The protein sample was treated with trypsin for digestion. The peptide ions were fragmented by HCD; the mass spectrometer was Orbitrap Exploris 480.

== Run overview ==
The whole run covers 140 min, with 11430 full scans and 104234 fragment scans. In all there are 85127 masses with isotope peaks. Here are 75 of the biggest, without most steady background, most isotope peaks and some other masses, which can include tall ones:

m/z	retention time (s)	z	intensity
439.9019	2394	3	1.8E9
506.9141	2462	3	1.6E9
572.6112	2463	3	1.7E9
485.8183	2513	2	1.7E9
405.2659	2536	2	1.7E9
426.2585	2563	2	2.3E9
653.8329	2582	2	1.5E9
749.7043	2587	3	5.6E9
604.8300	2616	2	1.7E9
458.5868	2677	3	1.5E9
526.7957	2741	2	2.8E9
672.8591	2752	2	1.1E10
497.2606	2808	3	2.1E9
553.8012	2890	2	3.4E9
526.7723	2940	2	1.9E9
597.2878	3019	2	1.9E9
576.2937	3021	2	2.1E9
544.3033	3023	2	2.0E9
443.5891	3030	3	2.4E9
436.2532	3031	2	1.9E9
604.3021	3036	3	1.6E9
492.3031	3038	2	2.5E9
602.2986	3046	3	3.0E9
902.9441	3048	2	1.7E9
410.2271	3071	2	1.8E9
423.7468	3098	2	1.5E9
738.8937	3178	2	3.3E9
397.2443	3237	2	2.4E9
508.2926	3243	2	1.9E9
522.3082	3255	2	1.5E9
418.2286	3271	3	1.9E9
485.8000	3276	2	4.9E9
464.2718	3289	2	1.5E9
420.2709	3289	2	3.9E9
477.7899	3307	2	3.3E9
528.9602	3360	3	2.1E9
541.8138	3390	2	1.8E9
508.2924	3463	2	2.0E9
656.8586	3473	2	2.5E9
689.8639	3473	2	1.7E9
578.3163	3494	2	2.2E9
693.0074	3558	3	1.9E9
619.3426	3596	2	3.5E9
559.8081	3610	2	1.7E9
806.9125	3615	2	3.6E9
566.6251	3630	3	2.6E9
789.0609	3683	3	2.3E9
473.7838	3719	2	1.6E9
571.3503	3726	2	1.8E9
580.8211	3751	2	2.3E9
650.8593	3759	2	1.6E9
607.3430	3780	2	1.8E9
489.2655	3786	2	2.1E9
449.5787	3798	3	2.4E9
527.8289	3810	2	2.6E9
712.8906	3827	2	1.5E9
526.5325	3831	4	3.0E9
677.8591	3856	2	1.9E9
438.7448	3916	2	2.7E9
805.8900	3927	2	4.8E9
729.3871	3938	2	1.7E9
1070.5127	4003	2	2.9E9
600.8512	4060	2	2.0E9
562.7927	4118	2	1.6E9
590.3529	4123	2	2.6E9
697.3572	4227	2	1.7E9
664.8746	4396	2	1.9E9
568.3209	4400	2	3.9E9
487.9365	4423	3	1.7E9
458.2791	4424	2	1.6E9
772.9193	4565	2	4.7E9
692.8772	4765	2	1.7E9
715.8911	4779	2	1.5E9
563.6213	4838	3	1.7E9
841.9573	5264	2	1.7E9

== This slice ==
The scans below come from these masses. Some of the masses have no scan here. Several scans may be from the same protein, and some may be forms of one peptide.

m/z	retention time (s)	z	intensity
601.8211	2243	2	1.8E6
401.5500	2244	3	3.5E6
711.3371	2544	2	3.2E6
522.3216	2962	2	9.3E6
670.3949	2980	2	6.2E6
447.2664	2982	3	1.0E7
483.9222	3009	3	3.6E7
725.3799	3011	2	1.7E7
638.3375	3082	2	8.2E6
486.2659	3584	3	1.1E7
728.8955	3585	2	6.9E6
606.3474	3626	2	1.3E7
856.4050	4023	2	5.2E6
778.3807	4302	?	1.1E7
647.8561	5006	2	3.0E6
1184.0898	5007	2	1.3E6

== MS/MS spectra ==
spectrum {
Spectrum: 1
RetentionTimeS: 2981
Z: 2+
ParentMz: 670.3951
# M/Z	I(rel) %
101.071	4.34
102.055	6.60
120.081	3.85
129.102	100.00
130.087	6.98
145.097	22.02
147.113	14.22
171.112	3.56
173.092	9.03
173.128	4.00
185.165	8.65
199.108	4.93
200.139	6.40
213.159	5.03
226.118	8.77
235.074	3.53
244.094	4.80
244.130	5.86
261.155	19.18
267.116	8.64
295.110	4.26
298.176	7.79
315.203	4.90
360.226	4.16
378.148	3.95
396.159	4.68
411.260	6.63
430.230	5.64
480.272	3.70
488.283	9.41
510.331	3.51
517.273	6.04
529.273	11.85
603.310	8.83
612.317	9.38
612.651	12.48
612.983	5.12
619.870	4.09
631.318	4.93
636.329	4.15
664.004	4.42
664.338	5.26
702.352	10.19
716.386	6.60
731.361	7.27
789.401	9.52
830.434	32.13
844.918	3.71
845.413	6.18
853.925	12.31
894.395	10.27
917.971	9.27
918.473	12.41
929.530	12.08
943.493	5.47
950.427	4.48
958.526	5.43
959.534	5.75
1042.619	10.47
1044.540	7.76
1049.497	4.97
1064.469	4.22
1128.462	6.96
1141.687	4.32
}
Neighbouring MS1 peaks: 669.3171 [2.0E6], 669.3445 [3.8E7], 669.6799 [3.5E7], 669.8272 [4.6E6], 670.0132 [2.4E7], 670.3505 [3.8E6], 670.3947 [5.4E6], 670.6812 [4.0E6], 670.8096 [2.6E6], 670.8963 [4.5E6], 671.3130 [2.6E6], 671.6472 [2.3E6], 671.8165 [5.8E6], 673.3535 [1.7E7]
Suggested sequence: TPVLVVETPEKK, 0.90
From: Beta-glycosidase (DWX27_01105, A0AAQ0LSA8, Bacteroides intestinalis)
Identified fragments: E immonium (102.06), y1-H2O (129.10), y1-NH3 (130.09), y1 (147.11), a2 (171.11), b2 (199.11), b3 (298.18), b4 (411.26), b5 (510.33), y11++ (619.87), y8 (929.53), y9 (1042.62), y10 (1141.69)
Further peaks fit a co-eluting peptide: TAKEFNEEVKNIDGAVNK (3+, m/z 669.35): b2 (173.09), y2 (261.16), y3 (360.23), b4 (430.23), y5 (488.28), y6 (603.31), y8 (830.43), y9 (958.53)

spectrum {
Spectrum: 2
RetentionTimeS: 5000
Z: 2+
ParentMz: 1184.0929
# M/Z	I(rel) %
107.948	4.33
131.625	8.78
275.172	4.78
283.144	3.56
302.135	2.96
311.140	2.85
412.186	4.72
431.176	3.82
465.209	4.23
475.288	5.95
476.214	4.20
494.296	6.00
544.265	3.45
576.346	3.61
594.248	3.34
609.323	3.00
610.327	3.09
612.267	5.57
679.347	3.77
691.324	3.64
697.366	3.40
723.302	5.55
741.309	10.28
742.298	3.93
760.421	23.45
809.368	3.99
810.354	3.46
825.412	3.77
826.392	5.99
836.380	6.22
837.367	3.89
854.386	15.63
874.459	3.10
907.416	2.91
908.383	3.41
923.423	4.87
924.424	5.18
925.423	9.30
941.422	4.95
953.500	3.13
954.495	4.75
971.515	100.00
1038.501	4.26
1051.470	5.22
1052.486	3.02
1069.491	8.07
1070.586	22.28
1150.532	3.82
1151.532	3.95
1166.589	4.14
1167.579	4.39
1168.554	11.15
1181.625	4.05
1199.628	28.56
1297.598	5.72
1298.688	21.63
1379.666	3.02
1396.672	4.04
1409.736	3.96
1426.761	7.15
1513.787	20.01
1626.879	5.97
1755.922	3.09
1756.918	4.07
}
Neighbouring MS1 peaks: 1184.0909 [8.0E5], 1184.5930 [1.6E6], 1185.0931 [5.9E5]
Suggested sequence: FYTAEELSQVEVPNPSTTVQK, 0.99
From: Cobalt-precorrin-4 C(11)-methyltransferase (cbiF, A0A6N2U9V2, Bacteroides intestinalis)
Identified fragments: y2 (275.17), a2 (283.14), internal TAE (302.14), b2 (311.14), b3 (412.19), internal TAEE (431.18), b4-H2O (465.21), y4 (475.29), b5-H2O (594.25), b5 (612.27), b6-H2O (723.30), b6 (741.31), y7 (760.42), b7-H2O (836.38), b7 (854.39), y8 (874.46), b8-H2O (923.42), b8-H2O isotope (924.42), b8 (941.42), y9-H2O (953.50), y9-NH3 (954.50), y9 (971.52), b9-H2O (1051.47), b9 (1069.49), y10 (1070.59), b10-H2O (1150.53), b10-NH3 (1151.53), b10 (1168.55), y11-H2O (1181.63), y11 (1199.63), b11 (1297.60), y12 (1298.69), b12 (1396.67), y13-NH3 (1409.74), y13 (1426.76), y14 (1513.79), y15 (1626.88), y16 (1755.92), y16 isotope (1756.92)

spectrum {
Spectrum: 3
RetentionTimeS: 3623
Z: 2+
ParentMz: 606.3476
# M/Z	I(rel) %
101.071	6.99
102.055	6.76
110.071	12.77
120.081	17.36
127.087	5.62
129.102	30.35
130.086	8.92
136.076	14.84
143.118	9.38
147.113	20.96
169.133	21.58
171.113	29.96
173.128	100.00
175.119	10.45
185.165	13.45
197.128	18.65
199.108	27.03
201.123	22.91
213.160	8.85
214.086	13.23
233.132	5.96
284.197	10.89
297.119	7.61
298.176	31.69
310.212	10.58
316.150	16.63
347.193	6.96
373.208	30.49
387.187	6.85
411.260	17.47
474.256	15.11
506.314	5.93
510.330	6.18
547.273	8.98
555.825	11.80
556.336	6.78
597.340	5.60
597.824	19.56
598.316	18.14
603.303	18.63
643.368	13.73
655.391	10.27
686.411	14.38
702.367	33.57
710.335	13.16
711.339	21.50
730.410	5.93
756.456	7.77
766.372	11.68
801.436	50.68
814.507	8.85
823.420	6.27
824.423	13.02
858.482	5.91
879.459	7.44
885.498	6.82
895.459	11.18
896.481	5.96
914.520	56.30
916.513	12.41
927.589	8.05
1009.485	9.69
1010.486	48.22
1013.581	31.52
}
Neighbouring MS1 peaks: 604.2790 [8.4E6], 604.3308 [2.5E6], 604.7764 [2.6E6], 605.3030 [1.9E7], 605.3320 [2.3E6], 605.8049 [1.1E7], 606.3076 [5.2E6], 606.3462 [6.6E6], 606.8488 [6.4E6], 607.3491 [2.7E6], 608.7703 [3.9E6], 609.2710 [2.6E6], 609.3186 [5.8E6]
Compared with scan 1, this peptide measures about 128.09 Da lighter. The peaks in common include that scan's b2, b3, b4, b5 and y1. Shifted by that mass, divided by the ion's charge: scan 1's y8 to 801.44 (y7 here), y9 to 914.52 (y8 here), y10 to 1013.58 (y9 here), y11++ to 555.83 (y10++ here).
Suggested sequence: TPVLVVETPEK, 0.99
From: Beta-glycosidase (DWX27_01105, A0AAQ0LSA8, Bacteroides intestinalis)
Identified fragments: E immonium (102.06), y1-H2O (129.10), y1-NH3 (130.09), y1 (147.11), a2 (171.11), b2 (199.11), b3 (298.18), internal PVL (310.21), y3 (373.21), b4 (411.26), y4 (474.26), b5 (510.33), y10++ (555.83), precursor-H2O++ (597.34), y5 (603.30), y6 (702.37), y7 (801.44), y8 (914.52), y9 (1013.58)
Further peaks fit a co-eluting peptide: SIDALYAEAEK (2+, m/z 605.30): b2 (201.12), b3 (316.15), y3 (347.19), b4 (387.19), y5 (547.27), y6 (710.34), y7 (823.42), y9 (1009.49)

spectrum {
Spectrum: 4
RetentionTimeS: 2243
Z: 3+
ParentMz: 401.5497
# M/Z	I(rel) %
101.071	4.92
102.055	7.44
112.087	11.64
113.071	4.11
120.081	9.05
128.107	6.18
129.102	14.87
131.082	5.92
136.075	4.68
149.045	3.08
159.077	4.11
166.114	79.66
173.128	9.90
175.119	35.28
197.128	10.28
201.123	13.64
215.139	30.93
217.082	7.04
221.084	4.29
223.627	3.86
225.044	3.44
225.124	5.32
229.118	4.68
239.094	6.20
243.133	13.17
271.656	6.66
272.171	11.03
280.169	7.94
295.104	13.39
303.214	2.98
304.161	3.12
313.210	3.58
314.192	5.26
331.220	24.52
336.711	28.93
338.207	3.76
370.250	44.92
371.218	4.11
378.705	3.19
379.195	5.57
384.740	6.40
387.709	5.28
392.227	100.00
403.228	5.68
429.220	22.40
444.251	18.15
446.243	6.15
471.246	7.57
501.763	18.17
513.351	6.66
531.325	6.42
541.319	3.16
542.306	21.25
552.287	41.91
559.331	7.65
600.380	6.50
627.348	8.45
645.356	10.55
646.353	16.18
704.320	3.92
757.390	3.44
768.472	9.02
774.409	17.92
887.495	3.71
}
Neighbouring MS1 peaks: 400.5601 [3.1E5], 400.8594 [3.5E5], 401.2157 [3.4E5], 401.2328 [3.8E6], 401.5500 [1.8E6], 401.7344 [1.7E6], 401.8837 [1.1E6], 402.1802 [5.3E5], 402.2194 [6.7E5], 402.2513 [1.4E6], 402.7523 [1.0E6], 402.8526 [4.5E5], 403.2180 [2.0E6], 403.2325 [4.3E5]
Suggested sequence: VTDIQDKVER, 0.99
From: ABC transporter permease (DW712_08960, A0A414LCB7, Bacteroides intestinalis)
Identified fragments: Q immonium (101.07), E immonium (102.06), R-NH3 immonium (112.09), a2 (173.13), y1 (175.12), b2 (201.12), y2 (304.16), y6-H2O++ (378.71), y6-NH3++ (379.20), y6++ (387.71), y3 (403.23), y7++ (444.25), y8++ (501.76), y4 (531.33), y9++ (552.29), y5 (646.35), y6-NH3 (757.39), y6 (774.41), y7 (887.50)

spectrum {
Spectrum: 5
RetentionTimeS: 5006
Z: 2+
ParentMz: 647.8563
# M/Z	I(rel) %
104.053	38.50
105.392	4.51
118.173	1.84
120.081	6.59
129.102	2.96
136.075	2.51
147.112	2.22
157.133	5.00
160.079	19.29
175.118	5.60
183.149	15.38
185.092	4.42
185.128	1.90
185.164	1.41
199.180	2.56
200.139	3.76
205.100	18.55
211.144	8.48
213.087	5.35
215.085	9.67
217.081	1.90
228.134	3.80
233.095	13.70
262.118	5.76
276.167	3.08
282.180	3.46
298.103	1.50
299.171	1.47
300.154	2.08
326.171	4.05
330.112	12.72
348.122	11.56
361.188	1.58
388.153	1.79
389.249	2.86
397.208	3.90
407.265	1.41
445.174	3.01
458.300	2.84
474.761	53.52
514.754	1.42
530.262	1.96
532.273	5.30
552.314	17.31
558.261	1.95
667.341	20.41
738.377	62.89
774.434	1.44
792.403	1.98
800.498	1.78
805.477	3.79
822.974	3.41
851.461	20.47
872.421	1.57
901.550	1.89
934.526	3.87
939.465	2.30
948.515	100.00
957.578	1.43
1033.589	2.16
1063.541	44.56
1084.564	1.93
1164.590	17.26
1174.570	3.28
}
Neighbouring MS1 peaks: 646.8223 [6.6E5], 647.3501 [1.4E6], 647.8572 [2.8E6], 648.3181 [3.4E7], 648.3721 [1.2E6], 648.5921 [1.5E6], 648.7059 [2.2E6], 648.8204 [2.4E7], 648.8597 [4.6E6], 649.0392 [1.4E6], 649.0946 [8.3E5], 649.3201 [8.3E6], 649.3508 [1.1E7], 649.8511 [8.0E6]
Suggested sequence: FNVEYLAPTLK, 0.40
From: Beta-glycosidase (DWX27_01105, A0AAQ0LSA8, Bacteroides intestinalis), if the peptide is right
Identified fragments: F immonium (120.08), y1-H2O (129.10), Y immonium (136.08), y1 (147.11), b2 (262.12), b3 (361.19), y4 (458.30), y7 (805.48), y8 (934.53), y9 (1033.59)

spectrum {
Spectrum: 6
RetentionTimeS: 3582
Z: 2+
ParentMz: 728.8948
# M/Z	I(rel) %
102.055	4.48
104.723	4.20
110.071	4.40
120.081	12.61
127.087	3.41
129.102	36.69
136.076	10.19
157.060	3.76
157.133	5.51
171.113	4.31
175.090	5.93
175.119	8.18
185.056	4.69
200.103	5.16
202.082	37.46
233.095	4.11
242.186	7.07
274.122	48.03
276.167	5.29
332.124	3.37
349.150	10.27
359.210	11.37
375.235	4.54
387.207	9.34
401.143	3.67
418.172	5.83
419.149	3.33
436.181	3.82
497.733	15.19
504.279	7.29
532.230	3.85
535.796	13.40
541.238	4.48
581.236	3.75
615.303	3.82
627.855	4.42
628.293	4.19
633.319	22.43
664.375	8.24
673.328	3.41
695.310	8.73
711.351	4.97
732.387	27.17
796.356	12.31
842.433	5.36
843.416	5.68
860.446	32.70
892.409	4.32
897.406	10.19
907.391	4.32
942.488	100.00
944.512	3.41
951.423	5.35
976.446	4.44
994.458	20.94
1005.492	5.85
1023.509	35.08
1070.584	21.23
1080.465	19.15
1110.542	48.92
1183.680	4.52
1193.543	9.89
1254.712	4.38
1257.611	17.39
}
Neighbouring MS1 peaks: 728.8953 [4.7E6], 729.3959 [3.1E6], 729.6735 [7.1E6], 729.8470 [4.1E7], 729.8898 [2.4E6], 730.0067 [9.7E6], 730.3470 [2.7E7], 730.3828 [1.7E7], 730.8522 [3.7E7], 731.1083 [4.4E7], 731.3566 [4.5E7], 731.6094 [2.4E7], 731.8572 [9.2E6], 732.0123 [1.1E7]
Suggested sequence: AMAIKPIEAIRDE, 0.90
From: ABC transporter permease (DW712_08960, A0A414LCB7, Bacteroides intestinalis)
Identified fragments: E immonium (102.06), a2 (175.09), b3 (274.12), a4 (359.21), b4 (387.21), y9++ (535.80), y11++ (627.86), y8 (942.49), y9 (1070.58), y11 (1254.71)
Further peaks fit a co-eluting peptide: SNFSYQVEEVTR (2+, m/z 729.85): y1 (175.12), b2 (202.08), y2 (276.17), b3 (349.15), y3 (375.24), b4 (436.18), y4 (504.28), y5 (633.32), y6 (732.39), y7 (860.45), y8 (1023.51), y9 (1110.54), y10 (1257.61)

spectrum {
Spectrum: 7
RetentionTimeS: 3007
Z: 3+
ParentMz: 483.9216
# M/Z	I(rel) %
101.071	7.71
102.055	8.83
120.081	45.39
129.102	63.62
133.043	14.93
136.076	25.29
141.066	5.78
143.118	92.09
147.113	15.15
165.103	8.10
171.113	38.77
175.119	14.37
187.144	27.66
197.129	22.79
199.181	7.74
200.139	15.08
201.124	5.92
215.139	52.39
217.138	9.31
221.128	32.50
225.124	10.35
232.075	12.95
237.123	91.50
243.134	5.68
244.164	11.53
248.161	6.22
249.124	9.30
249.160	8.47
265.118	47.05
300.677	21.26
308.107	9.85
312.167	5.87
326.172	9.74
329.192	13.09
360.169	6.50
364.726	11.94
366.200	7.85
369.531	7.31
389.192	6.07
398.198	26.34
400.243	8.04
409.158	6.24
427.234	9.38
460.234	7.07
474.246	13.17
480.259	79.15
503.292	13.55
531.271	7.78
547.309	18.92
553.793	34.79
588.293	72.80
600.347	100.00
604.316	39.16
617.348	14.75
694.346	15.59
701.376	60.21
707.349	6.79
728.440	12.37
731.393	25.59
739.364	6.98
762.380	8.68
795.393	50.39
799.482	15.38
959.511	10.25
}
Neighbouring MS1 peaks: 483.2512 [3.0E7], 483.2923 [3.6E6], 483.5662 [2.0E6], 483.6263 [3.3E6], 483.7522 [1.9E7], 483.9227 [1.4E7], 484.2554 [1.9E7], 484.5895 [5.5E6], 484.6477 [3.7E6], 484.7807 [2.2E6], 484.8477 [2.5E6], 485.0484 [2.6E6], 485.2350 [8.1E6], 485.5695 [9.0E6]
Suggested sequence: ELTFC[Carbamidomethyl]AKPGATVR, 0.99
From: Cobalt-precorrin-4 C(11)-methyltransferase (cbiF, A0A6N2U9V2, Bacteroides intestinalis)
Identified fragments: a1 (102.06), F immonium (120.08), C(cam) immonium (133.04), y1 (175.12), a2 (215.14), b2-H2O (225.12), b2 (243.13), y6++ (300.68), b3-H2O (326.17), internal C[Carbamidomethyl]AK (360.17), y7++ (364.73), y10+++ (369.53), y8++ (400.24), y9++ (480.26), y5 (503.29), y10++ (553.79), y6 (600.35), y11++ (604.32), y7 (728.44), y8 (799.48), y9 (959.51)

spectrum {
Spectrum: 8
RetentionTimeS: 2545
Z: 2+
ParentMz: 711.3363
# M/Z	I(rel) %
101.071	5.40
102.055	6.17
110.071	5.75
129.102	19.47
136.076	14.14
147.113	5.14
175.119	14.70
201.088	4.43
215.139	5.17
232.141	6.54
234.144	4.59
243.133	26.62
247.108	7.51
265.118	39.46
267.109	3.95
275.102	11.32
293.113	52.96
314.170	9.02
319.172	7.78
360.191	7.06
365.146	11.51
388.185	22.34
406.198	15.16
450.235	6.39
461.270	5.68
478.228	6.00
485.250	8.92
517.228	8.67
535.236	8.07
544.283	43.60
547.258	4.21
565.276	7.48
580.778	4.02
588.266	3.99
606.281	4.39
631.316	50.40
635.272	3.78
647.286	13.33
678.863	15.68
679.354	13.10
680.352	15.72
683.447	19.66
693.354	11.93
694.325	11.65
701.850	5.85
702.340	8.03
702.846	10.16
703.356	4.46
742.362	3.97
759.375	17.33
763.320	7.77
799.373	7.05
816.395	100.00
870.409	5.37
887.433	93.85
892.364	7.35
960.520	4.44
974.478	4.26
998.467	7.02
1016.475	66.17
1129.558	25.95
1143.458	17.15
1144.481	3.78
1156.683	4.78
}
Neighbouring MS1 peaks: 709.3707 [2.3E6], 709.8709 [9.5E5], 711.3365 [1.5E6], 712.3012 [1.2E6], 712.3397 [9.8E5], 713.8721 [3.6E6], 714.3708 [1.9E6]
Suggested sequence: EYLEAGQSPQSGR, 0.99
From: PD-(D/E)XK endonuclease-like domain-containing protein (HMPREF2531_03257, A0A139L3R0, Bacteroides intestinalis)
Identified fragments: Q immonium (101.07), a1 (102.06), Y immonium (136.08), y1 (175.12), internal EA (201.09), internal LE-CO (215.14), y2 (232.14), internal LE (243.13), a2 (265.12), b2-H2O (275.10), b2 (293.11), internal LEA (314.17), y3 (319.17), b3-H2O (388.19), b3 (406.20), b4-H2O (517.23), b4 (535.24), y5 (544.28), b5-H2O (588.27), b5 (606.28), y6 (631.32), y7 (759.38), y8-NH3 (799.37), y8 (816.40), y9-NH3 (870.41), y9 (887.43), y10-H2O (998.47), y10 (1016.48), y11 (1129.56)

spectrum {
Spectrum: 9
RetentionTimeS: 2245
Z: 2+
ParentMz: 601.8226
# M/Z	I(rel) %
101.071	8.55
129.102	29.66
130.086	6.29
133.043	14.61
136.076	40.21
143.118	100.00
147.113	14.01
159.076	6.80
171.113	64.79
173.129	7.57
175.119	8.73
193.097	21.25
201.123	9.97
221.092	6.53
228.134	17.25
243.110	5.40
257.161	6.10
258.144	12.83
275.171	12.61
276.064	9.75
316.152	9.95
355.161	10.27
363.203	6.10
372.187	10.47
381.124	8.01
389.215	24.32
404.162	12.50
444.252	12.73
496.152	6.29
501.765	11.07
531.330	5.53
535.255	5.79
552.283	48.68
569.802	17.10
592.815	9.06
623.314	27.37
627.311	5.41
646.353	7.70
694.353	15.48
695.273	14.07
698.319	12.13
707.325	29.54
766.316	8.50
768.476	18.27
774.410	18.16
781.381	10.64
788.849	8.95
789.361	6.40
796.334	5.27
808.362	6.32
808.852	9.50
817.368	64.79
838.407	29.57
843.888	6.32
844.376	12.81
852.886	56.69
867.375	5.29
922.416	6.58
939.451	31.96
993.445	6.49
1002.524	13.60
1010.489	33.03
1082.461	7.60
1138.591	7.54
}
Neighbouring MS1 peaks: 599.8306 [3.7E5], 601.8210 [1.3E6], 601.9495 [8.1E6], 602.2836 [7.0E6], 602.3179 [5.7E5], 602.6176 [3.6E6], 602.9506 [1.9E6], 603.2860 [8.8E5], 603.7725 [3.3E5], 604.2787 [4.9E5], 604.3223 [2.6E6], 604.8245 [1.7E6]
The same neutral mass as scan 4, in a different charge state and at about the same time. Recurring here: scan 4's b2, y1, y4, y5, y6, y7++ and y8++.
Suggested sequence: VTDIQDKVER, 0.90
From: ABC transporter permease (DW712_08960, A0A414LCB7, Bacteroides intestinalis)
Identified fragments: Q immonium (101.07), a2 (173.13), y1 (175.12), b2 (201.12), b3 (316.15), y7++ (444.25), y8++ (501.77), y4 (531.33), precursor-H2O++ (592.82), y5 (646.35), y6 (774.41), y8 (1002.52)
Further peaks fit a co-eluting peptide: VAGYC[Carbamidomethyl]DKATGSAAYNQK (3+, m/z 601.95): y1 (147.11), b2 (171.11), b3 (228.13), y2 (275.17), y3 (389.22), y4 (552.28), y5 (623.31), y6 (694.35), y7 (781.38), y8 (838.41), y9 (939.45), y10 (1010.49), y11 (1138.59)

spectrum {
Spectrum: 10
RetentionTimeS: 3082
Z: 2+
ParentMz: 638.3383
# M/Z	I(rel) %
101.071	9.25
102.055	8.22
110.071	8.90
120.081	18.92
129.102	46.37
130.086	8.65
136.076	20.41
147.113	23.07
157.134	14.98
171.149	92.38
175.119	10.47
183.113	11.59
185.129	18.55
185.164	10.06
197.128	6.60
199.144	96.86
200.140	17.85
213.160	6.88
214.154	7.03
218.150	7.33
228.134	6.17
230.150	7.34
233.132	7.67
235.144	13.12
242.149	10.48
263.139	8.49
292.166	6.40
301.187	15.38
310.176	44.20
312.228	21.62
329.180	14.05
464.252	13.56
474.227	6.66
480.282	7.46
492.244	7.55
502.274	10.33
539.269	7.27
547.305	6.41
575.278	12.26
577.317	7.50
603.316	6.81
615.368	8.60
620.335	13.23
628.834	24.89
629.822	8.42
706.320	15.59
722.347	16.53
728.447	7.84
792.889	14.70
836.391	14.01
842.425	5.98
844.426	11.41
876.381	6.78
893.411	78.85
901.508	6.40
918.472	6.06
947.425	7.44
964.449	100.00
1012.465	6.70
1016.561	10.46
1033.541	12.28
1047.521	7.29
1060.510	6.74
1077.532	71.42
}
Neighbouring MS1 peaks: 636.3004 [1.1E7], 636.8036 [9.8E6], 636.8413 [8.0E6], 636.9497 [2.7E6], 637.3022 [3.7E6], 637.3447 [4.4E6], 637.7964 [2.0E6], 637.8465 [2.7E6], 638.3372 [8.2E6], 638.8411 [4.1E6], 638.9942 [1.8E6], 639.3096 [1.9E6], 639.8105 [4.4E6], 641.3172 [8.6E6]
Suggested sequence: VVIAGNFNNEAK, 0.99
From: Beta-glycosidase (DWX27_01105, A0AAQ0LSA8, Bacteroides intestinalis)
Identified fragments: E immonium (102.06), F immonium (120.08), y1-H2O (129.10), y1-NH3 (130.09), y1 (147.11), internal IA-CO (157.13), a2 (171.15), internal IA (185.13), internal VI-CO (185.16), b2 (199.14), y2-H2O (200.14), internal VI (213.16), y2 (218.15), internal IAG (242.15), b3 (312.23), y3-H2O (329.18), y10++ (539.27), y5 (575.28), precursor-NH3++ (629.82), y6 (722.35), y7 (836.39), y8-NH3 (876.38), y8 (893.41), y9-NH3 (947.43), y9 (964.45), y10-NH3 (1060.51), y10 (1077.53)

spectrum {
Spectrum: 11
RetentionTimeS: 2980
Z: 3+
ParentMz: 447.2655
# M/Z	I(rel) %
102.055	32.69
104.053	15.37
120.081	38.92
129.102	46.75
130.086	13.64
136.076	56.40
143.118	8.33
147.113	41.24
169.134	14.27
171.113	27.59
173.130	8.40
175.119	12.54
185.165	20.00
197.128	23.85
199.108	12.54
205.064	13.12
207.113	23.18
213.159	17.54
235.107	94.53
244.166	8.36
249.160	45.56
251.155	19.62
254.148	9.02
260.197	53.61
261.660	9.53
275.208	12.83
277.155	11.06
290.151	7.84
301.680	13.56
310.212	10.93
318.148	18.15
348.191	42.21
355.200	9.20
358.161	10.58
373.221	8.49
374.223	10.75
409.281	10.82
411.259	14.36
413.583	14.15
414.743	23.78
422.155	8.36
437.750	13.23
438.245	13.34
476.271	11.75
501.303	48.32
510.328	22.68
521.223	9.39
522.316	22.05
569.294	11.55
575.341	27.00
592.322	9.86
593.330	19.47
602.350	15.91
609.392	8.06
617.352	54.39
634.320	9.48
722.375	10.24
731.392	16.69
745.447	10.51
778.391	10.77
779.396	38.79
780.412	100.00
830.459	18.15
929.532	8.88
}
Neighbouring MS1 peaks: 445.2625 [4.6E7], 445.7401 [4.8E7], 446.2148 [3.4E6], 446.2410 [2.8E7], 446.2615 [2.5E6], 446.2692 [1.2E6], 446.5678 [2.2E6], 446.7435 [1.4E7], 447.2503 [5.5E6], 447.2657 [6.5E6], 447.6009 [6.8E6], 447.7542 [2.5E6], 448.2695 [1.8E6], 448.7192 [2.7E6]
Same neutral mass as scan 1, in a different charge state and at about the same time. Recurring here: scan 1's b2, b4, b5, y1 and y8.
Suggested sequence: TPVLVVETPEKK, 0.99
From: Beta-glycosidase (DWX27_01105, A0AAQ0LSA8, Bacteroides intestinalis)
Identified fragments: E immonium (102.06), y1-H2O (129.10), y1-NH3 (130.09), y1 (147.11), a2 (171.11), b2 (199.11), y4++ (251.16), y2 (275.21), y5++ (301.68), internal PVL (310.21), internal PEK (355.20), internal PVLV (409.28), b4 (411.26), y11+++ (413.58), y4 (501.30), b5 (510.33), y5 (602.35), b6 (609.39), y6 (731.39), y7 (830.46), y8 (929.53)

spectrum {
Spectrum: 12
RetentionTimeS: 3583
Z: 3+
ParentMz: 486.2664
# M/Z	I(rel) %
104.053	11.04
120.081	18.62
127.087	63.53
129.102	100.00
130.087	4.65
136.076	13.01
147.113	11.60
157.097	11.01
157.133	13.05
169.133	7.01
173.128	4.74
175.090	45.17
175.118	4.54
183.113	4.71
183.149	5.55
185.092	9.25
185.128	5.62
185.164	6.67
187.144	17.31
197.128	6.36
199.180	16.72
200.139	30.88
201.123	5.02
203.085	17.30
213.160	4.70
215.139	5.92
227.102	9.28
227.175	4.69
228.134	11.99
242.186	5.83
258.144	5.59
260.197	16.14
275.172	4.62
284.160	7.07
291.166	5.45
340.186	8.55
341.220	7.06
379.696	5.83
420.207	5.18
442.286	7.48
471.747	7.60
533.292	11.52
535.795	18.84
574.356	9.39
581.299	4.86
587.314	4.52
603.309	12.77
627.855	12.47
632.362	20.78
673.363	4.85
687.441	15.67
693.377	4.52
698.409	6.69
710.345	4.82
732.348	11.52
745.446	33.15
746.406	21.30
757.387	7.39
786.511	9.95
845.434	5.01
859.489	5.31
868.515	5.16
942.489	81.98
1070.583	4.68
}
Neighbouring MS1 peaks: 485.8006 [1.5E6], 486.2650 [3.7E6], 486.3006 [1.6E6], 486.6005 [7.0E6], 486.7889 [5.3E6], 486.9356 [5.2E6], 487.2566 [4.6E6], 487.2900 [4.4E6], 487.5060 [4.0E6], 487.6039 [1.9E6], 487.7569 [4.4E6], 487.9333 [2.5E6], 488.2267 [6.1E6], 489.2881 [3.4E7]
The same neutral mass as scan 6, at another charge and at about the same time. Shared peaks include scan 6's y8, y9, y9++ and y11++.
Suggested sequence: AMAIKPIEAIRDE, 0.99
From: ABC transporter permease (DW712_08960, A0A414LCB7, Bacteroides intestinalis)
Identified fragments: M immonium (104.05), a2 (175.09), b2 (203.09), internal PIE (340.19), y8++ (471.75), y9++ (535.80), y5 (603.31), y11++ (627.86), y12++ (693.38), y6 (732.35), y7 (845.43), y8 (942.49), y9 (1070.58)

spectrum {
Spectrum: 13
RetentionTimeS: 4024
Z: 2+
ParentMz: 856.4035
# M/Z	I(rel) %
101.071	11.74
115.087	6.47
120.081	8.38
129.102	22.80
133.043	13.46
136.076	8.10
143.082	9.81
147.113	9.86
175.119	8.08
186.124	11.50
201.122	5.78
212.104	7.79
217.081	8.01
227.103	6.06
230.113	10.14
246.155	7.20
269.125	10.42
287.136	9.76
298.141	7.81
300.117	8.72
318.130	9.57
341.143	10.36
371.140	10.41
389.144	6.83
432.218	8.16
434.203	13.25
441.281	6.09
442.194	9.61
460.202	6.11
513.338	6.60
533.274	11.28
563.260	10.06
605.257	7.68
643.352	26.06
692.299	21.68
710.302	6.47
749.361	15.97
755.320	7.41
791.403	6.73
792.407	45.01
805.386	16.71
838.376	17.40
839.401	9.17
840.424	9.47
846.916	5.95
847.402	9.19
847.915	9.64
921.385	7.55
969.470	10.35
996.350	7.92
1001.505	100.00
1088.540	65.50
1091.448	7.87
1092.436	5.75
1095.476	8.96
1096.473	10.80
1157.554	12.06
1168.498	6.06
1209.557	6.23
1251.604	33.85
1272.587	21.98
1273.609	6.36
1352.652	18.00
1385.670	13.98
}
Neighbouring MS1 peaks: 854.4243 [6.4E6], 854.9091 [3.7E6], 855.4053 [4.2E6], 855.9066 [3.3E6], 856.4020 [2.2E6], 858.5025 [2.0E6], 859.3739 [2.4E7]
Suggested sequence: AASETYSPVIEMGEAR picked at isotope +1, 0.99
From: PD-(D/E)XK endonuclease-like domain-containing protein (HMPREF2531_03257, A0A139L3R0, Bacteroides intestinalis)
Identified fragments: a2 (115.09), Y immonium (136.08), b2 (143.08), y1 (175.12), b3-H2O (212.10), internal SE (217.08), b3 (230.11), y2 (246.16), internal SET-H2O (300.12), internal SET (318.13), b4-H2O (341.14), y4 (432.22), b5-H2O (442.19), b5 (460.20), y5 (563.26), b6-H2O (605.26), y6 (692.30), b7 (710.30), y7 (805.39), y9 (1001.51), y10 (1088.54), y11 (1251.60), y12 (1352.65)

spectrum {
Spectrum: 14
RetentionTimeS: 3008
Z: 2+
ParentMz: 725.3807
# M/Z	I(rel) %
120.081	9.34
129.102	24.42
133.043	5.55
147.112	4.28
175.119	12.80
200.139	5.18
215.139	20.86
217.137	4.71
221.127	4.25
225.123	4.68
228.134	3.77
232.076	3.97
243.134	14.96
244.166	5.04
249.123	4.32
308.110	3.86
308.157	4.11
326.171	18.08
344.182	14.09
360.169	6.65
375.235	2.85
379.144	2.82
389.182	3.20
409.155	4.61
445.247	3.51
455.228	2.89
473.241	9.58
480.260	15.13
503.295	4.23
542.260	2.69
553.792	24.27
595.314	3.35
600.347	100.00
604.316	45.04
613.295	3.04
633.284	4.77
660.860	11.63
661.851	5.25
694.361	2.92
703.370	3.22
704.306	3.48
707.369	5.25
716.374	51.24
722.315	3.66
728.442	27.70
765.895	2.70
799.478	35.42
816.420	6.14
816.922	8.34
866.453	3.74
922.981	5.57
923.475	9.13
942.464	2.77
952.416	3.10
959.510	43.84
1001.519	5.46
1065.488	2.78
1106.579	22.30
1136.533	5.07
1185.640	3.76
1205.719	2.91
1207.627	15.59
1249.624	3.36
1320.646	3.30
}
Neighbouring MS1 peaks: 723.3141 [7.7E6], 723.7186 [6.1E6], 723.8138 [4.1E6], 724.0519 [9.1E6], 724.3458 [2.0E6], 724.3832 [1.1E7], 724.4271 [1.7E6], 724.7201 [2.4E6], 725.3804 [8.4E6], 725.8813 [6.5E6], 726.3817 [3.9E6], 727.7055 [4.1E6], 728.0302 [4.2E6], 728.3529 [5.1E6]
The same neutral mass as scan 7, at another charge and at about the same time. Recurring here: that scan's y5, y6, y7, y8, y9, y9++, y10++ and y11++.
Suggested sequence: ELTFC[Carbamidomethyl]AKPGATVR, 0.99
From: Cobalt-precorrin-4 C(11)-methyltransferase (cbiF, A0A6N2U9V2, Bacteroides intestinalis)
Identified fragments: F immonium (120.08), C(cam) immonium (133.04), y1 (175.12), internal AK (200.14), a2 (215.14), internal TF-CO (221.13), b2-H2O (225.12), internal C[Carbamidomethyl]A (232.08), b2 (243.13), internal TF (249.12), b3-H2O (326.17), b3 (344.18), internal C[Carbamidomethyl]AK (360.17), y3 (375.24), internal FC[Carbamidomethyl]A (379.14), internal TFC[Carbamidomethyl] (409.16), b4-H2O (473.24), y9++ (480.26), y5 (503.30), y10++ (553.79), y11-H2O++ (595.31), y6 (600.35), y11++ (604.32), y12++ (660.86), b6-H2O (704.31), precursor-H2O++ (716.37), b6 (722.32), y7 (728.44), y8 (799.48), y9 (959.51), y10 (1106.58), y11 (1207.63)

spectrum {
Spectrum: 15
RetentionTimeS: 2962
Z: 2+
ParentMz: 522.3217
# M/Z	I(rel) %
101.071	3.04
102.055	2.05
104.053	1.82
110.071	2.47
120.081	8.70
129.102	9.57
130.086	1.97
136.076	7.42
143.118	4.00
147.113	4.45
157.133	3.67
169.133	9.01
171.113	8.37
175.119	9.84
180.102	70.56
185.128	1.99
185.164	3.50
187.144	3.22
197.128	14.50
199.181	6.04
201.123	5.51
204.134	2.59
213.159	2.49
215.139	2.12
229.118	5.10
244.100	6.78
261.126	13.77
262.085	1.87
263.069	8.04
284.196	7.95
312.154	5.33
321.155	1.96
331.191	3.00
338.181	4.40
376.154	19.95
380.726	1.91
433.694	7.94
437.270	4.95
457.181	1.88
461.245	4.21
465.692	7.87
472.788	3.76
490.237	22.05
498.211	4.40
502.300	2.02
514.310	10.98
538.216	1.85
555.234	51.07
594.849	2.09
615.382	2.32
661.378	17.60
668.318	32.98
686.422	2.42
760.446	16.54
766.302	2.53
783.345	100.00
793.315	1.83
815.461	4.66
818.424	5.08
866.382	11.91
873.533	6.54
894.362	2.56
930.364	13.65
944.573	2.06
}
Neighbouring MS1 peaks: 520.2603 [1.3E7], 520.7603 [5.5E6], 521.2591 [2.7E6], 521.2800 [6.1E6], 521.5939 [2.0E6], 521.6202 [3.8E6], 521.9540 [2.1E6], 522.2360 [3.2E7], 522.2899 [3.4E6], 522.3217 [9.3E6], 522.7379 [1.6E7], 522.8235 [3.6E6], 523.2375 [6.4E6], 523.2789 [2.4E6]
Suggested sequence: VAIVFPNKR, 0.99
From: PD-(D/E)XK endonuclease-like domain-containing protein (HMPREF2531_03257, A0A139L3R0, Bacteroides intestinalis)
Identified fragments: F immonium (120.08), a2 (143.12), b2 (171.11), y1 (175.12), b3 (284.20), y5++ (331.19), y6++ (380.73), y7++ (437.27), y8++ (472.79), y4 (514.31), y5 (661.38), y6 (760.45), y7 (873.53), y8 (944.57)
Further peaks fit a co-eluting peptide: LM[Oxidation]DIGC[Carbamidomethyl]YR (2+, m/z 522.24): b2 (261.13), y2 (338.18), b3 (376.15), y3 (498.21), y4 (555.23), y5 (668.32), y6 (783.35)

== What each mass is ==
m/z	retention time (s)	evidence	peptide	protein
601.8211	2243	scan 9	VTDIQDKVER	ABC transporter permease (A0A414LCB7)
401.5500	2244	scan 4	VTDIQDKVER	ABC transporter permease (A0A414LCB7)
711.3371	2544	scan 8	EYLEAGQSPQSGR	PD-(D/E)XK endonuclease-like domain-containing protein (A0A139L3R0)
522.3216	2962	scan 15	VAIVFPNKR	PD-(D/E)XK endonuclease-like domain-containing protein (A0A139L3R0)
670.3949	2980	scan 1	TPVLVVETPEKK	Beta-glycosidase (A0AAQ0LSA8)
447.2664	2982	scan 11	TPVLVVETPEKK	Beta-glycosidase (A0AAQ0LSA8)
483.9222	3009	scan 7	ELTFC[Carbamidomethyl]AKPGATVR	cbiF
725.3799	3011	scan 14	ELTFC[Carbamidomethyl]AKPGATVR	cbiF
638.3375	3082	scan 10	VVIAGNFNNEAK	Beta-glycosidase (A0AAQ0LSA8)
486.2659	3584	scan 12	AMAIKPIEAIRDE	ABC transporter permease (A0A414LCB7)
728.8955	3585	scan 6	AMAIKPIEAIRDE	ABC transporter permease (A0A414LCB7)
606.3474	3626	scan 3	TPVLVVETPEK	Beta-glycosidase (A0AAQ0LSA8)
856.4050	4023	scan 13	AASETYSPVIEMGEAR picked at isotope +1	PD-(D/E)XK endonuclease-like domain-containing protein (A0A139L3R0)
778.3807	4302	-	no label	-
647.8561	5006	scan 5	FNVEYLAPTLK (only a guess)	Beta-glycosidase (A0AAQ0LSA8), if the peptide is right
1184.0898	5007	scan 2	FYTAEELSQVEVPNPSTTVQK	cbiF

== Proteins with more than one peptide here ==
- Scans 1, 3, 10 and 11: 3 peptides of Beta-glycosidase (DWX27_01105, A0AAQ0LSA8, Bacteroides intestinalis). These scans cover residues 443-454 and 456-467 of its 493 residues. Scan 5 may belong here too.
- Scans 2, 7 and 14: 2 peptides of Cobalt-precorrin-4 C(11)-methyltransferase (cbiF, A0A6N2U9V2, Bacteroides intestinalis). These scans cover residues 398-418 and 504-516 of its 712 residues.
- Scans 4, 6, 9 and 12: 2 peptides of ABC transporter permease (DW712_08960, A0A414LCB7, Bacteroides intestinalis). These scans cover residues 238-247 and 402-414 of its 414 residues.
- Scans 8, 13 and 15: 3 peptides of PD-(D/E)XK endonuclease-like domain-containing protein (HMPREF2531_03257, A0A139L3R0, Bacteroides intestinalis). These scans cover residues 34-42, 642-654 and 907-922 of its 976 residues.